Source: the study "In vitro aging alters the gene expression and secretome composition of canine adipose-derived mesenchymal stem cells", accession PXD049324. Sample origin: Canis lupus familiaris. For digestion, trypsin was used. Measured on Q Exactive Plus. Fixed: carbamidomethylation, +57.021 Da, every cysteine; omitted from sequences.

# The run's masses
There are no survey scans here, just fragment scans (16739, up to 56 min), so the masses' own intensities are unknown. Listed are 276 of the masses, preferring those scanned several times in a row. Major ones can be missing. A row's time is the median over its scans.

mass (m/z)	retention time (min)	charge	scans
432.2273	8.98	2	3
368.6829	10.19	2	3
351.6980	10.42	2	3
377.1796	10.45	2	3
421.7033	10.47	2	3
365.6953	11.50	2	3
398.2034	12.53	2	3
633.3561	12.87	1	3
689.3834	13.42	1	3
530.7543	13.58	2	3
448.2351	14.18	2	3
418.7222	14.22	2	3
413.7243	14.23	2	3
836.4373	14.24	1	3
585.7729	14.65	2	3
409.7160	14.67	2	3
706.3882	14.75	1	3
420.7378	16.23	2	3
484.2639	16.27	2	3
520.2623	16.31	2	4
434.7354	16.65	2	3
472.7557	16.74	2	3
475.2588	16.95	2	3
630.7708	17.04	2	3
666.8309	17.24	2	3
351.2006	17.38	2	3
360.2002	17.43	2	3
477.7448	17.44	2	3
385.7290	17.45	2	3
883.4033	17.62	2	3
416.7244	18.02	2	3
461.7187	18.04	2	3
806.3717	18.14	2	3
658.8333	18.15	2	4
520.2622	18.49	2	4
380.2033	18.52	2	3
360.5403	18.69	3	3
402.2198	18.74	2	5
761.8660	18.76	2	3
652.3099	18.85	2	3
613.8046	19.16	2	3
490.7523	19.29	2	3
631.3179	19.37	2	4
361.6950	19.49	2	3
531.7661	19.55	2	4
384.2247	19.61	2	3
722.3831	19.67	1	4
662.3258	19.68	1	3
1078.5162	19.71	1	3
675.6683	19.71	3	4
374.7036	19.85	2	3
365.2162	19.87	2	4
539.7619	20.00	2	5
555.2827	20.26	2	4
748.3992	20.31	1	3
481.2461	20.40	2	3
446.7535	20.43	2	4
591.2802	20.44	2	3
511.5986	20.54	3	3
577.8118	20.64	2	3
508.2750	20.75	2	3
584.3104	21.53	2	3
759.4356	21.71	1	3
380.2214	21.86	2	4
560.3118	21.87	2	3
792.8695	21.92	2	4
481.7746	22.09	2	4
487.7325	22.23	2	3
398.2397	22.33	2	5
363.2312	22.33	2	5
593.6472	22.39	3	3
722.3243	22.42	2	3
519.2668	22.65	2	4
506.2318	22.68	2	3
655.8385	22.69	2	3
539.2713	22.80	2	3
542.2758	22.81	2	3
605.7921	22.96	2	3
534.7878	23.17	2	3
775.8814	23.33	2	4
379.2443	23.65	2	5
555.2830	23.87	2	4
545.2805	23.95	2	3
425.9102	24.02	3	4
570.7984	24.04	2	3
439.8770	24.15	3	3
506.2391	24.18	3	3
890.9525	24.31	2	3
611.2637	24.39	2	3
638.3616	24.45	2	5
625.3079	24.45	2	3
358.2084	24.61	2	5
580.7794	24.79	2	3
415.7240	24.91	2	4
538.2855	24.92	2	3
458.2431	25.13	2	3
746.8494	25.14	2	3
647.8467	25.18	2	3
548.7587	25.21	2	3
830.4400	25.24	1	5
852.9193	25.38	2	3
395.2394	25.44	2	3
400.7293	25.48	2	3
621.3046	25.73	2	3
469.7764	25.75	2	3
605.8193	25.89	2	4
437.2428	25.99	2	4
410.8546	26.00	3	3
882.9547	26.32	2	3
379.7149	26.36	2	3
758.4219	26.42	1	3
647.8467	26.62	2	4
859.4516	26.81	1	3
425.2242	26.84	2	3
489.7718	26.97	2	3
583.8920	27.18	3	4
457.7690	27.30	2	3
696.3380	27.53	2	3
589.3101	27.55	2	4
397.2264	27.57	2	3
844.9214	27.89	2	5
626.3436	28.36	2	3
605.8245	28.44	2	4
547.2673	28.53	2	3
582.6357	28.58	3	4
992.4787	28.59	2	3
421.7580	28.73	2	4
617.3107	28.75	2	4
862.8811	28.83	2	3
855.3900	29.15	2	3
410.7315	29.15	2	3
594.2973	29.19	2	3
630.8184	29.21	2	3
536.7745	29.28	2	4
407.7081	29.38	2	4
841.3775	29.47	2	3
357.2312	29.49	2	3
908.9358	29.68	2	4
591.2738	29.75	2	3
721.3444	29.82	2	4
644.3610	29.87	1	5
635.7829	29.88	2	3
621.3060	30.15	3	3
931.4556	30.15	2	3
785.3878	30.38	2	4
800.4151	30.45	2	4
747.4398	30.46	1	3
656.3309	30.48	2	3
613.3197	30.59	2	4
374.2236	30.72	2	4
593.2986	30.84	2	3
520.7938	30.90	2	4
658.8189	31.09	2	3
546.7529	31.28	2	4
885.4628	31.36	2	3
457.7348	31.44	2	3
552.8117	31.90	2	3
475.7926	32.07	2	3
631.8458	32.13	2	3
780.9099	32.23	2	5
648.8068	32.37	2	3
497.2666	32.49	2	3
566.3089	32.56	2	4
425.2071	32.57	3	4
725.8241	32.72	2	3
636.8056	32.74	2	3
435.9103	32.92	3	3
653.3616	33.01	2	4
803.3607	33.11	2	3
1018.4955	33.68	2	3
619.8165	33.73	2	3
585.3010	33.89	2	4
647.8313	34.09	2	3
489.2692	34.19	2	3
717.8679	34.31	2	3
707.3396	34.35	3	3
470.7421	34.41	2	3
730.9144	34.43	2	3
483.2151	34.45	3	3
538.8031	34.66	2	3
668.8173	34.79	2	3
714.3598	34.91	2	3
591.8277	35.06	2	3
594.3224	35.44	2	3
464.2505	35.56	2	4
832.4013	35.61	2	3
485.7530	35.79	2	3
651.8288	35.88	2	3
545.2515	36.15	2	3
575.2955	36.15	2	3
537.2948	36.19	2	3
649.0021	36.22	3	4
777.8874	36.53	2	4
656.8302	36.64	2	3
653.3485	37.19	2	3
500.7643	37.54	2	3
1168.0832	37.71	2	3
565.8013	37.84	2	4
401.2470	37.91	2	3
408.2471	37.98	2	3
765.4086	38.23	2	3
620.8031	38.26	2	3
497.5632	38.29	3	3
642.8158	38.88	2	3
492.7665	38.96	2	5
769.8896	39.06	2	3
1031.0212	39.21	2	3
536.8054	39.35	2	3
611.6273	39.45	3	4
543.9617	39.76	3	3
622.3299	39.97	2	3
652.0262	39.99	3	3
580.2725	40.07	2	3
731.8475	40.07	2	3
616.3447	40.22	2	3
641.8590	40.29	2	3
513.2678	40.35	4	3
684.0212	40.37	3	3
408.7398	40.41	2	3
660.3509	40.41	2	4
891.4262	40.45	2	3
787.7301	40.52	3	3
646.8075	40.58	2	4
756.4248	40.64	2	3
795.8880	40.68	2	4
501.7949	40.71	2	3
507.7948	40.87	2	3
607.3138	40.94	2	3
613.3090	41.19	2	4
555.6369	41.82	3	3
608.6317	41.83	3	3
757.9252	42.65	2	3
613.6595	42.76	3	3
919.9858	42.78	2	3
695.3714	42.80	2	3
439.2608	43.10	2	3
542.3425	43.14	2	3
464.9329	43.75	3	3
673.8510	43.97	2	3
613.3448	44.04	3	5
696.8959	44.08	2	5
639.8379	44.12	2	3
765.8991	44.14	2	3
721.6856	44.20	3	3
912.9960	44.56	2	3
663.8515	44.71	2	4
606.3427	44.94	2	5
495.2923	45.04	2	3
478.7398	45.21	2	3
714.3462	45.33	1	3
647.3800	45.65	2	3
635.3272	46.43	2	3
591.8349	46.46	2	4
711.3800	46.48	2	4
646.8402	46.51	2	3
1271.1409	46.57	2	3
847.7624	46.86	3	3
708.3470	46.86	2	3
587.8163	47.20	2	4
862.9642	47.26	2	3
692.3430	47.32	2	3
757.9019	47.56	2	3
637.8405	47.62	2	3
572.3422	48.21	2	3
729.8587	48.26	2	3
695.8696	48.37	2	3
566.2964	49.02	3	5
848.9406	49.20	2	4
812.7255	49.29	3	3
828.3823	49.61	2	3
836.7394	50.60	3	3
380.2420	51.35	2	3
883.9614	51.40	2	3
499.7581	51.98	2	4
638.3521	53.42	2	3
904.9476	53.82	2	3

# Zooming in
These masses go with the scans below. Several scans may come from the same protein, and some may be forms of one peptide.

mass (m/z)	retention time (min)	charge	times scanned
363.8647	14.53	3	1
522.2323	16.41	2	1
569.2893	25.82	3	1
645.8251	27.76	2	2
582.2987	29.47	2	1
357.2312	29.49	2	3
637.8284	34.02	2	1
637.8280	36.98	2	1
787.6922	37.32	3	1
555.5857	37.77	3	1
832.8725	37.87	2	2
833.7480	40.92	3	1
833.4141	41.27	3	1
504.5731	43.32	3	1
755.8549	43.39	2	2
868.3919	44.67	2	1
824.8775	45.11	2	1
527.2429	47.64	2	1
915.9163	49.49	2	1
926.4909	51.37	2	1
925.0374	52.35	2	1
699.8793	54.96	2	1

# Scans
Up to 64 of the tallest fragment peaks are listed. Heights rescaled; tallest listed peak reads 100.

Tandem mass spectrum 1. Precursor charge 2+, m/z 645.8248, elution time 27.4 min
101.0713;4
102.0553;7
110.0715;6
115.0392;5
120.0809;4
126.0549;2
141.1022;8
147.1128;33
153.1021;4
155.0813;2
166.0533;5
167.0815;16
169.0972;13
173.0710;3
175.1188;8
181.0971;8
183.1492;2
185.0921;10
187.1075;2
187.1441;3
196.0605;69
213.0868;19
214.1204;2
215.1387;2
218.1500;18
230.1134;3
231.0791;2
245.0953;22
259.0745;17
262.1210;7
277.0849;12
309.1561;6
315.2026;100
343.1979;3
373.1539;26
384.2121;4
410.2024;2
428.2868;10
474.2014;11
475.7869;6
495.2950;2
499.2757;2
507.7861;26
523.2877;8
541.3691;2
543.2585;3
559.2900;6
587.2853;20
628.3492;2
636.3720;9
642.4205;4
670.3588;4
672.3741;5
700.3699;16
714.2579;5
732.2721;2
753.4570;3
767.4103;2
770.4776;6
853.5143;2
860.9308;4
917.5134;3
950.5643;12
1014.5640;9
Proposed peptide: EM(ox)PM(ox)QTLIPAK, confident, 99%
Assignments:
imm Q	101.0713
a1+	102.0553
y1+	147.1128
b2-CH4SO+	213.0868
y2+	218.1500
b2-H2O+	259.0745
b2+	277.0849
y3+	315.2026
int QTL	343.1979
int PM(ox)Q	373.1539
y4+	428.2868
int PM(ox)QT	474.2014
y9-CH4SO++	475.7869
y9-NH3++	499.2757
y9++	507.7861
y5+	541.3691
int PM(ox)QTL	587.2853
y6+	642.4205
int PM(ox)QTLI	700.3699
b6-H2O+	732.2721
y7-NH3+	753.4570
y7+	770.4776
y8-CH4SO+	853.5143
y8+	917.5134
y9-CH4SO+	950.5643
y9+	1014.5640

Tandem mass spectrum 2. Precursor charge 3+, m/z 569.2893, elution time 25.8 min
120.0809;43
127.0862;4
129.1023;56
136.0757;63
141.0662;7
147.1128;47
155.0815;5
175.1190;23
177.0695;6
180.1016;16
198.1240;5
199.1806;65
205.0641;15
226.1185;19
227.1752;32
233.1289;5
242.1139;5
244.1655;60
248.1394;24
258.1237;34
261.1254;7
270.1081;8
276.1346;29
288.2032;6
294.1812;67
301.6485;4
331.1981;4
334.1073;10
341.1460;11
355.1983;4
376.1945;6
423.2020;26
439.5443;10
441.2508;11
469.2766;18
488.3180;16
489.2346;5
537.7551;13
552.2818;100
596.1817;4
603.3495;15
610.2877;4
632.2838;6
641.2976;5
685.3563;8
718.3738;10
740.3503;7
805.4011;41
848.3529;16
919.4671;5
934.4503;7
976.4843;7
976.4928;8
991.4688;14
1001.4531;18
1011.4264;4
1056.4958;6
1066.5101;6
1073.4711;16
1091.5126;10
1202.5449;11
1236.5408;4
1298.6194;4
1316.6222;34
Proposed peptide: LLYPQDGPHSEPQPK, confident, 99%
Assignments:
y1-H2O+	129.1023
imm Y	136.0757
y1+	147.1128
a2+	199.1806
b2+	227.1752
y2+	244.1655
int DGP	270.1081
int PQD	341.1460
y3-NH3+	355.1983
y12+++	439.5443
y4+	469.2766
y11++	610.2877
y6+	685.3563
y13++	740.3503
y8+	919.4671
y9+	976.4843
y10+	1091.5126
y11-NH3+	1202.5449
y12-H2O+	1298.6194
y12+	1316.6222

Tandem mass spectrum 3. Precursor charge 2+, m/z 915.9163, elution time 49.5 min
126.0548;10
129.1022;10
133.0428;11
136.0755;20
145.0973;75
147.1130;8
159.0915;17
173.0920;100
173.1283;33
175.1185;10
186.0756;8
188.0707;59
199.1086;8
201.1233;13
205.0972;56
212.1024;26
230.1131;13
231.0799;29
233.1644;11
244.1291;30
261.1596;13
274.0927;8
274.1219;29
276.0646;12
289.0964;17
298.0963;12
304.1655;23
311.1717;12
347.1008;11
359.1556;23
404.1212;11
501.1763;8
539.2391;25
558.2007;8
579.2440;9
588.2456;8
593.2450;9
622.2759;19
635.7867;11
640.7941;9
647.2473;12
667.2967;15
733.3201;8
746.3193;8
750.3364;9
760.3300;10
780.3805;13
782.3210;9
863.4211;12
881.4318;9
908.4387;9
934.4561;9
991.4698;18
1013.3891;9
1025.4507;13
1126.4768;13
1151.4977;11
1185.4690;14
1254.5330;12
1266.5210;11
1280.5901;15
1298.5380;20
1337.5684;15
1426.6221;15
Proposed peptide: TAADCGALQHCLQTVW, confident, 99%
Assignments:
imm C(cam)	133.0428
a2+	145.0973
imm W	159.0915
b2+	173.0920
y1+	205.0972
b3+	244.1291
int CGA	289.0964
y2+	304.1655
int ADC	347.1008
b4+	359.1556
int ADCG	404.1212
b5-H2O+	501.1763
int LQHC	539.2391
b6-H2O+	558.2007
b11++	593.2450
b7+	647.2473
b8+	760.3300
b10+	1025.4507
b11+	1185.4690
b13+	1426.6221

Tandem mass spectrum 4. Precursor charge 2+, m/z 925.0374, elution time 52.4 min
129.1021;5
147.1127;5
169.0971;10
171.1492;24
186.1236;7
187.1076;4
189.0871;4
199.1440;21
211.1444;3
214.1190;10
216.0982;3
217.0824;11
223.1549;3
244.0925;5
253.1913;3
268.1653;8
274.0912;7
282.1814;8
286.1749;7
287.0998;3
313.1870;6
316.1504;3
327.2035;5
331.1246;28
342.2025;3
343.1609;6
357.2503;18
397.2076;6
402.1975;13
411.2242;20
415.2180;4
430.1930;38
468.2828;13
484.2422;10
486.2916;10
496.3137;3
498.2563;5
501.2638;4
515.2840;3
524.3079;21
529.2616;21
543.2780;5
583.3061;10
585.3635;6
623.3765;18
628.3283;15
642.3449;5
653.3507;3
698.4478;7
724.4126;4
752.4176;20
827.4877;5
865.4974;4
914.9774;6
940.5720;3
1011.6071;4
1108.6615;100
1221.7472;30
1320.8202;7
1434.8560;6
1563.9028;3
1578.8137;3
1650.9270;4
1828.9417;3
Proposed peptide: VVSENVIPALELVEPIK, confident, 99%
Assignments:
y1-H2O+	129.1021
y1+	147.1127
int PA	169.0971
a2+	171.1492
int NV-CO	186.1236
int VS	187.1076
int SE-CO	189.0871
b2+	199.1440
int IP	211.1444
int NV	214.1190
int EN-CO	216.0982
int SE	217.0824
int EN	244.0925
b3-H2O+	268.1653
int IPA	282.1814
b3+	286.1749
int VSE	316.1504
int NVI	327.2035
int SEN	331.1246
int ELV	342.2025
int ENV	343.1609
y3+	357.2503
b4-H2O+	397.2076
int PALE	411.2242
b4+	415.2180
int VSEN	430.1930
y4-H2O+	468.2828
y4+	486.2916
a5+	501.2638
int PALEL	524.3079
b5+	529.2616
y5+	585.3635
int PALELV	623.3765
b6+	628.3283
y6+	698.4478
y7+	827.4877
y8+	940.5720
y9+	1011.6071
y10+	1108.6615
y11+	1221.7472
y12+	1320.8202
y13+	1434.8560
y14+	1563.9028
y15+	1650.9270

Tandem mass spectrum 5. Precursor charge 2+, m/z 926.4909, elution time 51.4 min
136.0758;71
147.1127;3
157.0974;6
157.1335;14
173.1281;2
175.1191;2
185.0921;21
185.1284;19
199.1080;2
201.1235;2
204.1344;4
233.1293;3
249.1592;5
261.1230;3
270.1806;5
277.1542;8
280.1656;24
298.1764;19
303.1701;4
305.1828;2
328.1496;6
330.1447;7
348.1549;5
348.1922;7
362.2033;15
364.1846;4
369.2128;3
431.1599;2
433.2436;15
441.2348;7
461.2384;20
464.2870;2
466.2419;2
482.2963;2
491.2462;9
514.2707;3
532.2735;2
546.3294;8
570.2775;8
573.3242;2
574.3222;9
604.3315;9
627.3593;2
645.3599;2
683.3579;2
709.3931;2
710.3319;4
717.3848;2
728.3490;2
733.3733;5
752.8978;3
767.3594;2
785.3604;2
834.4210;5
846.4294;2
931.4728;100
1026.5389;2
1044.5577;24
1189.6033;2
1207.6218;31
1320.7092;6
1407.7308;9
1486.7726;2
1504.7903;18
Proposed peptide: ALYPSIYLPTELEGTGK, confident, 99%
Assignments:
imm Y	136.0758
y1+	147.1127
int PS-CO	157.0974
a2+	157.1335
int SI-CO	173.1281
int PS	185.0921
b2+	185.1284
int PT	199.1080
int SI	201.1235
y2+	204.1344
int YP-CO	233.1293
int LY-CO	249.1592
int YP	261.1230
int LY	277.1542
int PSI-H2O	280.1656
int PSI	298.1764
y3+	305.1828
int PTE	328.1496
int YPS-H2O	330.1447
int YPS	348.1549
b3+	348.1922
y4+	362.2033
int SIY	364.1846
int LPTE	441.2348
int LYPS	461.2384
y9++	466.2419
y5+	491.2462
b5-H2O+	514.2707
b5+	532.2735
int PTELE	570.2775
int PSIYL	574.3222
y6+	604.3315
b6+	645.3599
y7+	733.3733
y14++	752.8978
y8+	834.4210
y9+	931.4728
y10-H2O+	1026.5389
y10+	1044.5577
y11-H2O+	1189.6033
y11+	1207.6218
y12+	1320.7092
y13+	1407.7308
y14-H2O+	1486.7726
y14+	1504.7903

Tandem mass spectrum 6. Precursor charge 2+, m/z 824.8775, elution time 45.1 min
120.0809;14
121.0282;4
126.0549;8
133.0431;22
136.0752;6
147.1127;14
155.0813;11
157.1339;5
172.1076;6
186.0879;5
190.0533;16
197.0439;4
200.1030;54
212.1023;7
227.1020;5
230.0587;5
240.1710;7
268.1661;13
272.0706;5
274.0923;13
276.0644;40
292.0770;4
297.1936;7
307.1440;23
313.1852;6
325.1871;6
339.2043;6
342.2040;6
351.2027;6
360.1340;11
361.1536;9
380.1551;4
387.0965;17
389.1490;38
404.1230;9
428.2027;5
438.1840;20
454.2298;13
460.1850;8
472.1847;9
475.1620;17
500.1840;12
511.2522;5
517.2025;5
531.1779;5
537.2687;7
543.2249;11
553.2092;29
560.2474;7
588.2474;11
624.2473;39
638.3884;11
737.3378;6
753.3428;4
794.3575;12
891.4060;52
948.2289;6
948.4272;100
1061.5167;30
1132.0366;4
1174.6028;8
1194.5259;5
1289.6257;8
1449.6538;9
Proposed peptide: AQCDLLGPGIADMCK, confident, 99%
Assignments:
imm C(cam)	133.0431
y1+	147.1127
int GP	155.0813
a2+	172.1076
b2+	200.1030
int GPG	212.1023
int LGP	268.1661
int CD	276.0644
int MC	292.0770
y2+	307.1440
int LGPG	325.1871
int PGIA	339.2043
int DLL	342.2040
b3+	360.1340
int CDL	389.1490
int QCD	404.1230
y3+	438.1840
int PGIAD	454.2298
b4+	475.1620
y4+	553.2092
a5+	560.2474
b5+	588.2474
y5+	624.2473
y6+	737.3378
y7+	794.3575
y8+	891.4060
y9+	948.4272
y10+	1061.5167
y11+	1174.6028
y12+	1289.6257
y13+	1449.6538

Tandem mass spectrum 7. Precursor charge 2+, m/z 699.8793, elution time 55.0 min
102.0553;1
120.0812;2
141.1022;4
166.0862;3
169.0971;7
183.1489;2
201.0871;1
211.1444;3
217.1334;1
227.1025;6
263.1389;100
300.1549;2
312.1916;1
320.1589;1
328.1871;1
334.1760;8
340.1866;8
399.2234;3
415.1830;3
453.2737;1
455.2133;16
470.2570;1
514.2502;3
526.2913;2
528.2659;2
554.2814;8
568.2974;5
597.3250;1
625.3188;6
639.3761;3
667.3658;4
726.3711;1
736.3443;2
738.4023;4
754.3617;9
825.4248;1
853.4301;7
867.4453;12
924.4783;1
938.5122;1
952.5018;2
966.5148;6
Proposed peptide: IPELDVAEVVAPF, confident, 99%
Assignments:
imm E	102.0553
imm F	120.0812
int AP-CO	141.1022
y1+	166.0862
int AP	169.0971
a2+	183.1489
int AE	201.0871
b2+	211.1444
int PE	227.1025
y2+	263.1389
int VAE	300.1549
a3+	312.1916
int LDV	328.1871
y3+	334.1760
b3+	340.1866
int LDVA	399.2234
int DVAE	415.1830
b4+	453.2737
int PELD	455.2133
int PELDV	554.2814
b5+	568.2974
int PELDVA	625.3188
b6+	667.3658
b7+	738.4023
b8+	867.4453
b9+	966.5148

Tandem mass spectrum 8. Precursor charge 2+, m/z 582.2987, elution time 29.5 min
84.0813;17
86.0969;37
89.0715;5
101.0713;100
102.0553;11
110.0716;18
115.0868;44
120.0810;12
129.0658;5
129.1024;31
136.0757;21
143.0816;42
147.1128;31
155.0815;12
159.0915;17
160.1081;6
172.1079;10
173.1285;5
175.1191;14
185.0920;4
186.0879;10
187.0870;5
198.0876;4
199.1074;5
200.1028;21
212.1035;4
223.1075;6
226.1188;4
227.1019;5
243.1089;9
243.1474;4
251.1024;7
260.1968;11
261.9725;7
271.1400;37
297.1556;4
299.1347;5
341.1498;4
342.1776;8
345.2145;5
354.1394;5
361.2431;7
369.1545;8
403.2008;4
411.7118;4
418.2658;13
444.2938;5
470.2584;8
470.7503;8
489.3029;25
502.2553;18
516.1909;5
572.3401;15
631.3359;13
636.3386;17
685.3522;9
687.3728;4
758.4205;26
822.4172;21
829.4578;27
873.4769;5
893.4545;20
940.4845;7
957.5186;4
Proposed peptide: AAQAWM(ox)AGTLK, confident, 99%
Assignments:
imm K-NH3	84.0813
imm L/I	86.0969
imm Q	101.0713
a2+	115.0868
int AG	129.0658
y1-H2O+	129.1024
b2+	143.0816
y1+	147.1128
imm W	159.0915
int AQ-CO	172.1079
int AQ	200.1028
a3+	243.1474
y2+	260.1968
b3+	271.1400
b4+	342.1776
y3+	361.2431
y7-NH3++	403.2008
y7++	411.7118
y4+	418.2658
y5+	489.3029
y9-H2O++	502.2553
y6-CH4SO+	572.3401
y6+	636.3386
y7-CH4SO+	758.4205
y7+	822.4172
y8-CH4SO+	829.4578
y8+	893.4545
y9-CH4SO+	957.5186

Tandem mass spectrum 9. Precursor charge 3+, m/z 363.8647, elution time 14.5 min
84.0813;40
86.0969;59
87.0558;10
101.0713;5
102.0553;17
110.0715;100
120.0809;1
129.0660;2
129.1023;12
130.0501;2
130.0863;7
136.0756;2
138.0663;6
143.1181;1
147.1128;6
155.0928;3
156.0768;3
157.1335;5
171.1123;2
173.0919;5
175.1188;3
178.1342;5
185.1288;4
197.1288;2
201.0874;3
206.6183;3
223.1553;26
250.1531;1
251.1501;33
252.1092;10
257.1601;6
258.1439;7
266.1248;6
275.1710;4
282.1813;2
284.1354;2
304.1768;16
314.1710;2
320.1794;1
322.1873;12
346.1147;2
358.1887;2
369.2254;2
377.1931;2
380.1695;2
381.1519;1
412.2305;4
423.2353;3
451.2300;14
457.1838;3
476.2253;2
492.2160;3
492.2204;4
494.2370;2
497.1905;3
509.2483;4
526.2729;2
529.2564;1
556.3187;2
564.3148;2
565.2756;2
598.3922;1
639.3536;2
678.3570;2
Proposed peptide: HLAELNHQK, confident, 99%
Assignments:
imm K-NH3	84.0813
imm L/I	86.0969
imm N	87.0558
imm Q	101.0713
imm E	102.0553
imm H	110.0715
y1-H2O+	129.1023
y1-NH3+	130.0863
y1+	147.1128
int LA-CO	157.1335
int AE-CO	173.0919
int LA	185.1288
int AE	201.0874
y3++	206.6183
a2+	223.1553
b2+	251.1501
int NH	252.1092
y2-H2O+	257.1601
y2-NH3+	258.1439
int HQ	266.1248
y2+	275.1710
b3-H2O+	304.1768
int LAE	314.1710
y5++	320.1794
b3+	322.1873
precursor-NH3+++	358.1887
int NHQ	380.1695
y3+	412.2305
a4+	423.2353
b4+	451.2300
int ELNH	494.2370
y4-NH3+	509.2483
y4+	526.2729
b5+	564.3148
y5+	639.3536
b6+	678.3570

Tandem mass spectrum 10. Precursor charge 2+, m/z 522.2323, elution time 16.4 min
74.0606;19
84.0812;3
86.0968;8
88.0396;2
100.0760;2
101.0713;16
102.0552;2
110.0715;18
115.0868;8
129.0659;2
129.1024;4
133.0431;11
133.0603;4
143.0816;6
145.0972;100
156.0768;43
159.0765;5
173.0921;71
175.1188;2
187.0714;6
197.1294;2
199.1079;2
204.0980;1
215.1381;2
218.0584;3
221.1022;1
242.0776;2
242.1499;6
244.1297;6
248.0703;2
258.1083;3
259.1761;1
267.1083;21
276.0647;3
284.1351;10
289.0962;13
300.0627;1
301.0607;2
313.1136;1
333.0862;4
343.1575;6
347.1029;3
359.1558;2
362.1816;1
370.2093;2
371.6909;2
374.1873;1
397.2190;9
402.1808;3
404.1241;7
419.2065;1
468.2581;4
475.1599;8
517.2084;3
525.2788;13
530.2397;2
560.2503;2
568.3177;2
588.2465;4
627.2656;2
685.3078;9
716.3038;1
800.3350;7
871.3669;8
Relative to scan 3, the neutral mass is about 787.37 Da lighter. The peaks in common include that scan's b2+, b3+ and b4+.
Proposed peptide: TAADCGALQH, confident, 99%
Assignments:
a1+	74.0606
imm L/I	86.0968
imm D	88.0396
imm Q	101.0713
imm H	110.0715
int AA-CO	115.0868
int GA	129.0659
imm C(cam)	133.0431
int AA	143.0816
a2+	145.0972
y1+	156.0768
int AD-CO	159.0765
b2+	173.0921
int AD	187.0714
int CG	218.0584
int LQ	242.1499
b3+	244.1297
int DC-CO	248.0703
int AAD	258.1083
y2-NH3+	267.1083
int DC	276.0647
y2+	284.1351
int CGA	289.0962
int DCG	333.0862
y6++	343.1575
int ADC	347.1029
b4+	359.1558
int GALQ	370.2093
y3+	397.2190
int CGAL	402.1808
int ADCG	404.1241
y4+	468.2581
y5+	525.2788
y6+	685.3078
y7+	800.3350
y8+	871.3669

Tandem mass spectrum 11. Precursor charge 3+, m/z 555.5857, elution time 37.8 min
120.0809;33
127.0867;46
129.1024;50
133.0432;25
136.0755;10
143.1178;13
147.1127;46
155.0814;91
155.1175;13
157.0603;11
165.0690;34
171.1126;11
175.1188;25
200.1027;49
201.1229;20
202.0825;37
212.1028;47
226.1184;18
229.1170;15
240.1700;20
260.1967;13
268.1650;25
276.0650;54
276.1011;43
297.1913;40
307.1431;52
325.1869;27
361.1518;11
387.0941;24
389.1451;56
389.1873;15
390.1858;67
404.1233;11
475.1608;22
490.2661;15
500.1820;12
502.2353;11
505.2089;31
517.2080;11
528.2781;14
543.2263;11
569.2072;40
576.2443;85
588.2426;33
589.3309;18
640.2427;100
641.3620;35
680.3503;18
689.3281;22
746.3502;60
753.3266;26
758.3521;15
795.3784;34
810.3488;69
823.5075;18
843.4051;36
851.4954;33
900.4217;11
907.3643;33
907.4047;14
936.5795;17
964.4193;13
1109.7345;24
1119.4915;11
Relative to scan 6, the neutral mass is about 15.99 Da heavier. The peaks in common include scan 6's b2+, b4+, b5+, y1+ and y2+. Moved by the same mass: that scan's y4+ to 569.2072, y5+ to 640.2427, y6+ to 753.3266, y7+ to 810.3488, y8+ to 907.4047.
Proposed peptide: AQCDLLGPGIADM(ox)CK, confident, 99%
Assignments:
y1-H2O+	129.1024
imm C(cam)	133.0432
y1+	147.1127
b2+	200.1027
int GPG	212.1028
int LGP	268.1650
y4-H2O++	276.1011
y2+	307.1431
int LGPG	325.1869
int QCD	404.1233
b4+	475.1608
int CDLL	502.2353
y4-CH4SO+	505.2089
int QCDL	517.2080
y4+	569.2072
y5-CH4SO+	576.2443
b5+	588.2426
y5+	640.2427
y6-CH4SO+	689.3281
y7-CH4SO+	746.3502
y6+	753.3266
b7+	758.3521
y7+	810.3488
y8-CH4SO+	843.4051
y9-CH4SO+	900.4217
y8+	907.4047
y9+	964.4193

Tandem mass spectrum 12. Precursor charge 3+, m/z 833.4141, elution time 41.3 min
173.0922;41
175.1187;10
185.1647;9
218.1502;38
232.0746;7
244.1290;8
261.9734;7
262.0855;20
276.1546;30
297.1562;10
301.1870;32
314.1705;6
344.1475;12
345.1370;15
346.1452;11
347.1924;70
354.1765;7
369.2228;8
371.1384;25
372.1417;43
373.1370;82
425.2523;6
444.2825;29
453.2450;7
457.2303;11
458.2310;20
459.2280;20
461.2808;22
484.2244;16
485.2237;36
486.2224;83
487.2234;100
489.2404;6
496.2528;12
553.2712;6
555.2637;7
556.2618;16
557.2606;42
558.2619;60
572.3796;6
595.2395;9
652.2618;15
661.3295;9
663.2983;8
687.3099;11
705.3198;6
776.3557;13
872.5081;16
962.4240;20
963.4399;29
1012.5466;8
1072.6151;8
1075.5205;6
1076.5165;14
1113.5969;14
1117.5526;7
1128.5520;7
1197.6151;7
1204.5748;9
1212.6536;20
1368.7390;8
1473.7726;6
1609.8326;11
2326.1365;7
Against scan 3, the neutral mass is about 667.40 Da heavier. Shared peaks include that scan's b2+ and b3+. Shifted by that mass: scan 3's y1+ to 872.5081 (y7+ here).
Proposed peptide: TAADCGALQHCLQTVWNKPTVK, fairly confident, 90%
Assignments:
b2+	173.0922
b3+	244.1290
y4+	444.2825
y5+	572.3796
y7+	872.5081
y9+	1072.6151
b19++	1076.5165
y12+	1473.7726
y20+	2326.1365

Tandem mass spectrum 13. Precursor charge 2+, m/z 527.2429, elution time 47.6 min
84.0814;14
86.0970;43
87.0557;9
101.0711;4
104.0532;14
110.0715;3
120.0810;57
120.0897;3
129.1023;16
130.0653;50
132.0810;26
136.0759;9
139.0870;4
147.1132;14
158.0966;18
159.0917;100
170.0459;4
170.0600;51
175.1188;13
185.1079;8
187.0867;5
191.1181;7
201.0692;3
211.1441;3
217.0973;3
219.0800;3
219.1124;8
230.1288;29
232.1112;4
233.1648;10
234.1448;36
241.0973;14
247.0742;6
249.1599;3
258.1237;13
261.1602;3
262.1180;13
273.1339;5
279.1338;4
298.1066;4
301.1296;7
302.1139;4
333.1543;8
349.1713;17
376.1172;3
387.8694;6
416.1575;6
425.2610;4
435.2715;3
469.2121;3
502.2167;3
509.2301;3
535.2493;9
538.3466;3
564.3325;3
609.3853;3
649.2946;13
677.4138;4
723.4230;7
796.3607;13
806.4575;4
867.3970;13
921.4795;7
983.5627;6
Proposed peptide: WAFNWDSK, confident, 99%
Assignments:
imm K-NH3	84.0814
imm N	87.0557
imm F	120.0810
y1-H2O+	129.1023
y1+	147.1132
imm W	159.0917
int AF-CO	191.1181
int AF	219.1124
a2+	230.1288
y2+	234.1448
b2+	258.1237
int FN	262.1180
int NW-CO	273.1339
int NW	301.1296
int WD	302.1139
int AFN	333.1543
y3+	349.1713
int NWD	416.1575
y4+	535.2493
y5+	649.2946
y6+	796.3607
y7+	867.3970

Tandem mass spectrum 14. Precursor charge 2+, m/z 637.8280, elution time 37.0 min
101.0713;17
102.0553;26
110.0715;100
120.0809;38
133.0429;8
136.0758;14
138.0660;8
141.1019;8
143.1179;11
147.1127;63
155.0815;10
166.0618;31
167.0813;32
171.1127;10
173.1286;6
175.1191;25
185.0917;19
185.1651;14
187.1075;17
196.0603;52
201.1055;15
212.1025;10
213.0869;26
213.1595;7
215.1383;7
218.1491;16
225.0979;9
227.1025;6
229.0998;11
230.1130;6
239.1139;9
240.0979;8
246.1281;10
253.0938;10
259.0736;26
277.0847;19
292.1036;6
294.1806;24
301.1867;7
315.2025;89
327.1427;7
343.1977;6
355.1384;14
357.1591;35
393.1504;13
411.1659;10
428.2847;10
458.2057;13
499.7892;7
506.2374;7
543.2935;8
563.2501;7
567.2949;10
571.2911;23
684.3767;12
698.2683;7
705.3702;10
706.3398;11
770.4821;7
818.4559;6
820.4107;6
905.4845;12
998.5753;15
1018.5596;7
Compared with scan 1, the neutral mass is about 15.99 Da lighter. The peaks in common include that scan's b2+, y1+, y2+, y3+, y4+ and y7+. Moved by the same mass, divided by the ion's charge: scan 1's y9+ to 998.5753, y9++ to 499.7892.
Proposed peptide: EM(ox)PMQTLIPAK, confident, 99%
Assignments:
imm Q	101.0713
a1+	102.0553
y1+	147.1127
b2-CH4SO+	213.0869
y2+	218.1491
b2-H2O+	259.0736
b2+	277.0847
y3+	315.2025
int QTL	343.1977
int PMQ	357.1591
y4+	428.2847
int PMQT	458.2057
y9++	499.7892
int PMQTL	571.2911
int PMQTLI	684.3767
y7+	770.4821
y9+	998.5753

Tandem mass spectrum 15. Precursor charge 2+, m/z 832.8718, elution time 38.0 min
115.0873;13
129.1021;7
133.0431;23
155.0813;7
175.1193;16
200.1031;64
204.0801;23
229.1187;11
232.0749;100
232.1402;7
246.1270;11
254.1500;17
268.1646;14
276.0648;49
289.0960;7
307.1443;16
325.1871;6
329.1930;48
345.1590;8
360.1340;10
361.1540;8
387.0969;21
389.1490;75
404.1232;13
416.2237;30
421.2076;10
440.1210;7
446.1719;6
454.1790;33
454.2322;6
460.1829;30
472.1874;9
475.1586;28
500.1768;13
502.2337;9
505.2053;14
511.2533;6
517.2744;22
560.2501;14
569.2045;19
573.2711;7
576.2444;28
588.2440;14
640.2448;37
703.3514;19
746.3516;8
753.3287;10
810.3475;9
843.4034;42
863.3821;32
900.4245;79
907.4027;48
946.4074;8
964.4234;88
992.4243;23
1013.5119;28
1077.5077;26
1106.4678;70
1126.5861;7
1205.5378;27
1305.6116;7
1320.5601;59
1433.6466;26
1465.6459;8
The same neutral mass as scan 11, in a different charge state and at about the same time. The peaks in common include that scan's b5+, y2+, y4+, y5+, y6+, y7+, y8+ and y9+.
Proposed peptide: AQCDLLGPGIADM(ox)CK, confident, 99%
Assignments:
y1-H2O+	129.1021
imm C(cam)	133.0431
b2+	200.1031
int LGP	268.1646
y2+	307.1443
int LGPG	325.1871
b3+	360.1340
int CDL	389.1490
int QCD	404.1232
y3+	454.1790
int PGIAD	454.2322
b4+	475.1586
int CDLL	502.2337
y4-CH4SO+	505.2053
a5+	560.2501
y4+	569.2045
y5-CH4SO+	576.2444
b5+	588.2440
y5+	640.2448
y7-CH4SO+	746.3516
y6+	753.3287
y7+	810.3475
y8-CH4SO+	843.4034
y9-CH4SO+	900.4245
y8+	907.4027
y9-H2O+	946.4074
y9+	964.4234
y10-CH4SO+	1013.5119
y10+	1077.5077
y11-CH4SO+	1126.5861
y12+	1305.6116
y13+	1465.6459

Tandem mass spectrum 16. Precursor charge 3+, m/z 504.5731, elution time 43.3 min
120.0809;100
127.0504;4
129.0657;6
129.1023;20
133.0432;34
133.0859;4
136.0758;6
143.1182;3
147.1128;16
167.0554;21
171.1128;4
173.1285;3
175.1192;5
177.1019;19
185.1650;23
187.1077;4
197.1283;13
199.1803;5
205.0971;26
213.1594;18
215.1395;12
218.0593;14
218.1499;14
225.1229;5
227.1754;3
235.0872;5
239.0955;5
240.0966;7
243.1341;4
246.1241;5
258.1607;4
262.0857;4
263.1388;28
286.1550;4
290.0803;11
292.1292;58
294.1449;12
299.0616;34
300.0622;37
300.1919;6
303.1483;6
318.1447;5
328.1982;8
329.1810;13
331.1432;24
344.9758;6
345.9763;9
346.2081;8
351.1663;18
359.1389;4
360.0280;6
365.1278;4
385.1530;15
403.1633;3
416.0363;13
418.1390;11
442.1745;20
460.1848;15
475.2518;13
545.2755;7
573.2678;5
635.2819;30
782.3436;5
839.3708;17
Proposed peptide: EICGLVGFCEQAK as its M+1 isotope, confident, 99%
Assignments:
imm F	120.0809
y1-H2O+	129.1023
imm C(cam)	133.0432
y1+	147.1128
a2+	215.1395
y2+	218.1499
b2-H2O+	225.1229
b2+	243.1341
y5++	318.1447
y3-H2O+	328.1982
y3-NH3+	329.1810
int ICG	331.1432
y3+	346.2081
int GFC	365.1278
b3-H2O+	385.1530
b3+	403.1633
int CEQ	418.1390
b4-H2O+	442.1745
b4+	460.1848
y4+	475.2518
a5+	545.2755
b5+	573.2678
y5+	635.2819
y6+	782.3436
y7+	839.3708

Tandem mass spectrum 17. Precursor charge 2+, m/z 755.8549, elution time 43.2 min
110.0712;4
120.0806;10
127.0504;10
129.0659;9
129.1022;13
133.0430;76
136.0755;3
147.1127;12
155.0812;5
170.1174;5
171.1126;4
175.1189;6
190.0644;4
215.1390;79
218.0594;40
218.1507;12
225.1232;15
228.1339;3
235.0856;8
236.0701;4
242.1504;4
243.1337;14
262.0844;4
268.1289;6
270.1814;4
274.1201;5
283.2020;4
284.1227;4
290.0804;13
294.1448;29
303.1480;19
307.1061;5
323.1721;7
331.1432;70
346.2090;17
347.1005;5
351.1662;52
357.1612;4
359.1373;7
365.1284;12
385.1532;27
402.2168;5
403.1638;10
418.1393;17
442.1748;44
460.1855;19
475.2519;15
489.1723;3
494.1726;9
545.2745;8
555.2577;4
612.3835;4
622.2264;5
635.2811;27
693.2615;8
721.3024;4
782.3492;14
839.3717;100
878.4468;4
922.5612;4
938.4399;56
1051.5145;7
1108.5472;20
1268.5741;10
Proposed peptide: EICGLVGFCEQAK, confident, 99%
Assignments:
imm F	120.0806
y1-H2O+	129.1022
imm C(cam)	133.0430
y1+	147.1127
int GL	171.1126
int CG-CO	190.0644
a2+	215.1390
int CG	218.0594
y2+	218.1507
b2-H2O+	225.1232
b2+	243.1337
int CE-CO	262.0844
int GLV	270.1814
int IC	274.1201
int CE	290.0804
int ICG	331.1432
y3+	346.2090
int GFC	365.1284
b3-H2O+	385.1532
b3+	403.1638
int CEQ	418.1393
b4-H2O+	442.1748
b4+	460.1855
y4+	475.2519
int CEQA	489.1723
int GFCE	494.1726
b5-H2O+	555.2577
y5+	635.2811
y6+	782.3492
y7+	839.3717
y8+	938.4399
y9+	1051.5145
y10+	1108.5472
y11+	1268.5741

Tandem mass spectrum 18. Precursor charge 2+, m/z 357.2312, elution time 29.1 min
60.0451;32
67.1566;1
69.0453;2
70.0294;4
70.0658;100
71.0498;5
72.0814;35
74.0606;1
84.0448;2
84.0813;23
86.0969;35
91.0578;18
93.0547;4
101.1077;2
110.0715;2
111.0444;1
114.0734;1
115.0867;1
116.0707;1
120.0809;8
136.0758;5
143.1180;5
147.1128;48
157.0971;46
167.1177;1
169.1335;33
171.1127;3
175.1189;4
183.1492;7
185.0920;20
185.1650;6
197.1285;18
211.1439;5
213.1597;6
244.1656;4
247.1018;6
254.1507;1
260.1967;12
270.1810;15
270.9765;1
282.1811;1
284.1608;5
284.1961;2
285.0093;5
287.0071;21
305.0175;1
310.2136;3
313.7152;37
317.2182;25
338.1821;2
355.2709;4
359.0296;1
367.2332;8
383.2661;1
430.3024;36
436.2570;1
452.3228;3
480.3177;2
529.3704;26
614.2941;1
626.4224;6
Proposed peptide: SPVLGLK, confident, 99%
Assignments:
a1+	60.0451
imm P	70.0658
imm V	72.0814
imm K-NH3	84.0813
imm L/I	86.0969
imm K	101.1077
int LG-CO	143.1180
y1+	147.1128
a2+	157.0971
int PV-CO	169.1335
int LG	171.1127
b2+	185.0920
int VL-CO	185.1650
int PV	197.1285
int VL	213.1597
y2+	260.1967
int VLG	270.1810
b3+	284.1608
int LGL	284.1961
int PVL	310.2136
y6++	313.7152
y3+	317.2182
int PVLG	367.2332
int VLGL	383.2661
y4+	430.3024
b5-H2O+	436.2570
int PVLGL	480.3177
y5+	529.3704
y6+	626.4224

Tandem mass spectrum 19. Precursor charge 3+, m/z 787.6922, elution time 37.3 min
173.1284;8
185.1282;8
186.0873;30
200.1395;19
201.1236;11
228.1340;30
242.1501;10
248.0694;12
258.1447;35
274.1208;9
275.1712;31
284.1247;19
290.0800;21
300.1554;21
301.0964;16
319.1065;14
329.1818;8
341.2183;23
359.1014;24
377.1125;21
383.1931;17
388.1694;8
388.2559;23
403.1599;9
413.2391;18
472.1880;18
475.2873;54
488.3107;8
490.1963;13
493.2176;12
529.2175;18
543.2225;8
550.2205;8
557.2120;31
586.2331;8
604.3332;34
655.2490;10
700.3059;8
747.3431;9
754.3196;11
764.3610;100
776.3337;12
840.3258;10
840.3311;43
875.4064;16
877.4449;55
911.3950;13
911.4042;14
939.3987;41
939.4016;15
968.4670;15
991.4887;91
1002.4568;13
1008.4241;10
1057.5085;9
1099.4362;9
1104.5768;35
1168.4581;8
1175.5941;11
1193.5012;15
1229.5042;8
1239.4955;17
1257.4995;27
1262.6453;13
Proposed peptide: GQM(ox)SHPGEVCSALNLCESLQK, confident, 99%
Assignments:
int SL-CO	173.1284
int AL	185.1282
b2+	186.0873
int LN-CO	200.1395
int SL	201.1236
int LN	228.1340
int LQ	242.1501
int CS	248.0694
y2-NH3+	258.1447
int LC	274.1208
y2+	275.1712
int PGE	284.1247
int CE	290.0800
int CSA-H2O	301.0964
int CSA	319.1065
int SLQ	329.1818
int LNL	341.2183
int CES-H2O	359.1014
int CES	377.1125
int PGEV	383.1931
y3+	388.2559
y4+	475.2873
int LCES	490.1963
b5-CH4SO+	493.2176
a5+	529.2175
int PGEVC	543.2225
b10++	550.2205
b5+	557.2120
y5+	604.3332
y6+	764.3610
b8-CH4SO+	776.3337
b8+	840.3311
b9-CH4SO+	875.4064
y7+	877.4449
a9+	911.4042
b9+	939.3987
y8+	991.4887
b10+	1099.4362
y9+	1104.5768
b11-H2O+	1168.4581
b12-CH4SO+	1193.5012
a12+	1229.5042
b12-H2O+	1239.4955
b12+	1257.4995
y11+	1262.6453

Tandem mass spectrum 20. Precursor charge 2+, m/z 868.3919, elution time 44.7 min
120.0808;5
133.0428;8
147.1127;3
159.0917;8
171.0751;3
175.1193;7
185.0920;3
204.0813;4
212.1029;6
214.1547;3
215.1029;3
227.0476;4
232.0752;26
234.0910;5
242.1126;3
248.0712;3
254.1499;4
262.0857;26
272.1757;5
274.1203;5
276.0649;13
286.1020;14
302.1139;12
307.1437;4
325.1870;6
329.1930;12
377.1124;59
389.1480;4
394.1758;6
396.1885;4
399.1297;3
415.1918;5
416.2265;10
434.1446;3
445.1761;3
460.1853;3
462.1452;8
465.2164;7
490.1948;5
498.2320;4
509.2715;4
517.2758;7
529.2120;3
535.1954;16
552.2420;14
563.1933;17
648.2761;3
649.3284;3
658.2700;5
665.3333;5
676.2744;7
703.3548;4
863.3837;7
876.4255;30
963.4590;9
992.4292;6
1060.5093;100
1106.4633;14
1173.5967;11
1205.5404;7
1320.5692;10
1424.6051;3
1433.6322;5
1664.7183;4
Proposed peptide: TCDWLPSPNLSASCK, confident, 99%
Assignments:
imm C(cam)	133.0428
y1+	147.1127
imm W	159.0917
int PS	185.0920
int PN	212.1029
a2+	234.0910
int SC	248.0712
b2+	262.0857
int DW-CO	274.1203
int CD	276.0649
int DW	302.1139
y2+	307.1437
int PNL	325.1870
b3+	377.1124
y3+	394.1758
int PSPN	396.1885
int CDW	462.1452
y4+	465.2164
int PSPNL	509.2715
a4+	535.1954
y5+	552.2420
b4+	563.1933
b5-H2O+	658.2700
y6+	665.3333
b5+	676.2744
y8+	876.4255
y9+	963.4590
y10+	1060.5093
y11+	1173.5967

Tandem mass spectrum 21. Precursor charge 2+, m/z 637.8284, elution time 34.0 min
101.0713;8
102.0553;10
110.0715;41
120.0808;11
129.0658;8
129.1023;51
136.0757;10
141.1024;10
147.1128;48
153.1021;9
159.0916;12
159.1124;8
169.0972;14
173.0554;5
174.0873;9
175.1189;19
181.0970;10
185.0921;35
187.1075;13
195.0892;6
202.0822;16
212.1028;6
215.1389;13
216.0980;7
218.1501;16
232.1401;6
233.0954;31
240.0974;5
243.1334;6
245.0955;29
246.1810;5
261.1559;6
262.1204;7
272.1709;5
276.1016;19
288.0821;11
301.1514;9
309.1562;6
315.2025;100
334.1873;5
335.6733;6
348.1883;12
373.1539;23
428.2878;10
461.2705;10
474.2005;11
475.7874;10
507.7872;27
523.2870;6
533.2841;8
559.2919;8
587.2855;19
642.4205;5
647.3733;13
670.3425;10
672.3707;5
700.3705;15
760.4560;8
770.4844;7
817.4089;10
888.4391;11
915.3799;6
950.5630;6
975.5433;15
Same precursor as scan 14, but 3 min earlier. A modification may sit on another residue here, which would move the fragments between the two sites. Recurring here: that scan's y1+, y2+, y3+, y4+ and y7+.
Proposed peptide: EMPM(ox)QTLIPAK, confident, 99%
Assignments:
imm Q	101.0713
a1+	102.0553
y1-H2O+	129.1023
y1+	147.1128
y2+	218.1501
a2+	233.0954
y3+	315.2025
int PM(ox)Q	373.1539
y4+	428.2878
int PM(ox)QT	474.2005
y9-CH4SO++	475.7874
y9++	507.7872
int PM(ox)QTL	587.2855
y6+	642.4205
int PM(ox)QTLI	700.3705
y7+	770.4844
y9-CH4SO+	950.5630
Probably co-isolated: NSVSQISVLSGGK (2+), giving b2+ 202.0822, y3+ 261.1559, b3+ 301.1514, y4+ 348.1883, y5+ 461.2705, y7+ 647.3733, y8+ 760.4560, y10+ 975.5433

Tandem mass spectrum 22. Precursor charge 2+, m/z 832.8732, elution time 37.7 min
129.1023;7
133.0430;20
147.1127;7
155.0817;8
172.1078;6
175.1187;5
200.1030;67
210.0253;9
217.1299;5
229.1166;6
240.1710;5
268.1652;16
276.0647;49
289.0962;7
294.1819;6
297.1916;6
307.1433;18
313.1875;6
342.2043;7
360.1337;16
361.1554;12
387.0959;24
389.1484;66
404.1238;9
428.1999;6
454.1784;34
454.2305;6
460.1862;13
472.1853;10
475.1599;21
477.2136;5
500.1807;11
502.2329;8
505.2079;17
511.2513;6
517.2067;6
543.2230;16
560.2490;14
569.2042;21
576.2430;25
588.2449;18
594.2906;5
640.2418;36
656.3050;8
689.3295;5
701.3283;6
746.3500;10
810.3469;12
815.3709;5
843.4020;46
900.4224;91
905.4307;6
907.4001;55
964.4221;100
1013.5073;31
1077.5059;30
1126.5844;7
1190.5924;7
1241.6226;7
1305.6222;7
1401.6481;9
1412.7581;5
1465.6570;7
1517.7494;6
The same precursor as scan 15 and at about the same time. Shared peaks include that scan's y4+, y5+, y7+, y8+, y9+, y10+, y12+ and y13+.
Proposed peptide: AQCDLLGPGIADM(ox)CK, confident, 99%
Assignments:
y1-H2O+	129.1023
imm C(cam)	133.0430
y1+	147.1127
int GP	155.0817
a2+	172.1078
b2+	200.1030
int DL	229.1166
int LGP	268.1652
int CD	276.0647
int QC	289.0962
y2+	307.1433
int DLL	342.2043
b3+	360.1337
int CDL	389.1484
int QCD	404.1238
y3+	454.1784
int PGIAD	454.2305
b4+	475.1599
int CDLL	502.2329
y4-CH4SO+	505.2079
int QCDL	517.2067
a5+	560.2490
y4+	569.2042
y5-CH4SO+	576.2430
b5+	588.2449
y5+	640.2418
y6-CH4SO+	689.3295
b6+	701.3283
y7-CH4SO+	746.3500
y7+	810.3469
y8-CH4SO+	843.4020
y9-CH4SO+	900.4224
y8+	907.4001
y9+	964.4221
y10-CH4SO+	1013.5073
y10+	1077.5059
y11-CH4SO+	1126.5844
y11+	1190.5924
y12-CH4SO+	1241.6226
y12+	1305.6222
y13-CH4SO+	1401.6481
y13+	1465.6570

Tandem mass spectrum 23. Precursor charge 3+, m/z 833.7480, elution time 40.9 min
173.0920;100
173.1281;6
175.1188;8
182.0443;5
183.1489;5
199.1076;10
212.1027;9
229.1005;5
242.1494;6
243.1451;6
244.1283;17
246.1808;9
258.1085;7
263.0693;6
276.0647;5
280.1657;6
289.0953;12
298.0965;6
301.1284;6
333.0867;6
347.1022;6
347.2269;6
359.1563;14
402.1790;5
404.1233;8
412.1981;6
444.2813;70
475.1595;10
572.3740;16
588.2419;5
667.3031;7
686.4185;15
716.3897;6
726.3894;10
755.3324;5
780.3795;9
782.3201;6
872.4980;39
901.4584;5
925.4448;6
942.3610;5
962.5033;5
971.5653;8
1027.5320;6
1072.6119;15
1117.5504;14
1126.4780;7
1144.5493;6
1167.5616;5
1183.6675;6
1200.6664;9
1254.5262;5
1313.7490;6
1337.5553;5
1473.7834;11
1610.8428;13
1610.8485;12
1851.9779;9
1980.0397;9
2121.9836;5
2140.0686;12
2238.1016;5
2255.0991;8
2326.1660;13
Proposed peptide: TAADCGALQHCLQTVWNKPTVK as its M+1 isotope, confident, 99%
Assignments:
b2+	173.0920
int PT	199.1076
int LQ	242.1494
int NK	243.1451
b3+	244.1283
y2+	246.1808
int AAD	258.1085
int DC	276.0647
int CGA	289.0953
int HC	298.0965
int WN	301.1284
int DCG	333.0867
int ADC	347.1022
y3+	347.2269
b4+	359.1563
int CLQ	402.1790
int ADCG	404.1233
y4+	444.2813
y5+	572.3740
y6+	686.4185
b14-H2O++	755.3324
y7+	872.4980
y8+	971.5653
y9+	1072.6119
b21-H2O++	1167.5616
y10+	1200.6664
y11+	1313.7490
y12+	1473.7834
y13+	1610.8485
y15+	1851.9779
y17+	1980.0397
y18+	2140.0686
y19+	2255.0991

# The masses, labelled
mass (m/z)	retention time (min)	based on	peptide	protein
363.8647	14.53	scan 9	HLAELNHQK	Prosaposin (A0A8C0N508)
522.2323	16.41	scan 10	TAADCGALQH	Prosaposin (A0A8C0N508)
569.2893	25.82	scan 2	LLYPQDGPHSEPQPK	Prosaposin (A0A8C0N508)
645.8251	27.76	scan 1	EM(ox)PM(ox)QTLIPAK	Prosaposin (A0A8C0N508)
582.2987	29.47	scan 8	AAQAWM(ox)AGTLK	HYAL1
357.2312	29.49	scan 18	SPVLGLK	Prosaposin (A0A8C0N508)
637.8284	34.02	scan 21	EMPM(ox)QTLIPAK	Prosaposin (A0A8C0N508)
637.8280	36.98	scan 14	EM(ox)PMQTLIPAK	Prosaposin (A0A8C0N508)
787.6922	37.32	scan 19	GQM(ox)SHPGEVCSALNLCESLQK	Prosaposin (A0A8C0N508)
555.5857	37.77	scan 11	AQCDLLGPGIADM(ox)CK	Prosaposin (A0A8C0N508)
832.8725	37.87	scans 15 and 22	AQCDLLGPGIADM(ox)CK	Prosaposin (A0A8C0N508)
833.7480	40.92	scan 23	TAADCGALQHCLQTVWNKPTVK as its M+1 isotope	Prosaposin (A0A8C0N508)
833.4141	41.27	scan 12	TAADCGALQHCLQTVWNKPTVK	Prosaposin (A0A8C0N508)
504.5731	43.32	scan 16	EICGLVGFCEQAK as its M+1 isotope	Prosaposin (A0A8C0N508)
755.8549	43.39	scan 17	EICGLVGFCEQAK	Prosaposin (A0A8C0N508)
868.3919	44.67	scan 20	TCDWLPSPNLSASCK	Prosaposin (A0A8C0N508)
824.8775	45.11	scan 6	AQCDLLGPGIADMCK	Prosaposin (A0A8C0N508)
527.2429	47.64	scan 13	WAFNWDSK	HYAL1
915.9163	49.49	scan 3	TAADCGALQHCLQTVW	Prosaposin (A0A8C0N508)
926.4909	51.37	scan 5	ALYPSIYLPTELEGTGK	HYAL1
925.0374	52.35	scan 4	VVSENVIPALELVEPIK	Prosaposin (A0A8C0N508)
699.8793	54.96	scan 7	IPELDVAEVVAPF	Prosaposin (A0A8C0N508)

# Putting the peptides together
- Scans 1, 2, 3, 4, 6, 7, 9, 10, 11, 12, 14, 15, 16, 17, 18, 19, 20, 21, 22 and 23: 13 peptides of Prosaposin (A0A8C0N508). These scans cover residues 17-23, 38-59, 93-107, 123-152, 159-171, 178-192, 228-242 and 266-306 of its 527 residues.
- Scans 5, 8 and 13: 3 peptides of Hyaluronidase (HYAL1, A0A8C0N557). These scans cover residues 543-550, 584-594 and 647-663 of its 841 residues.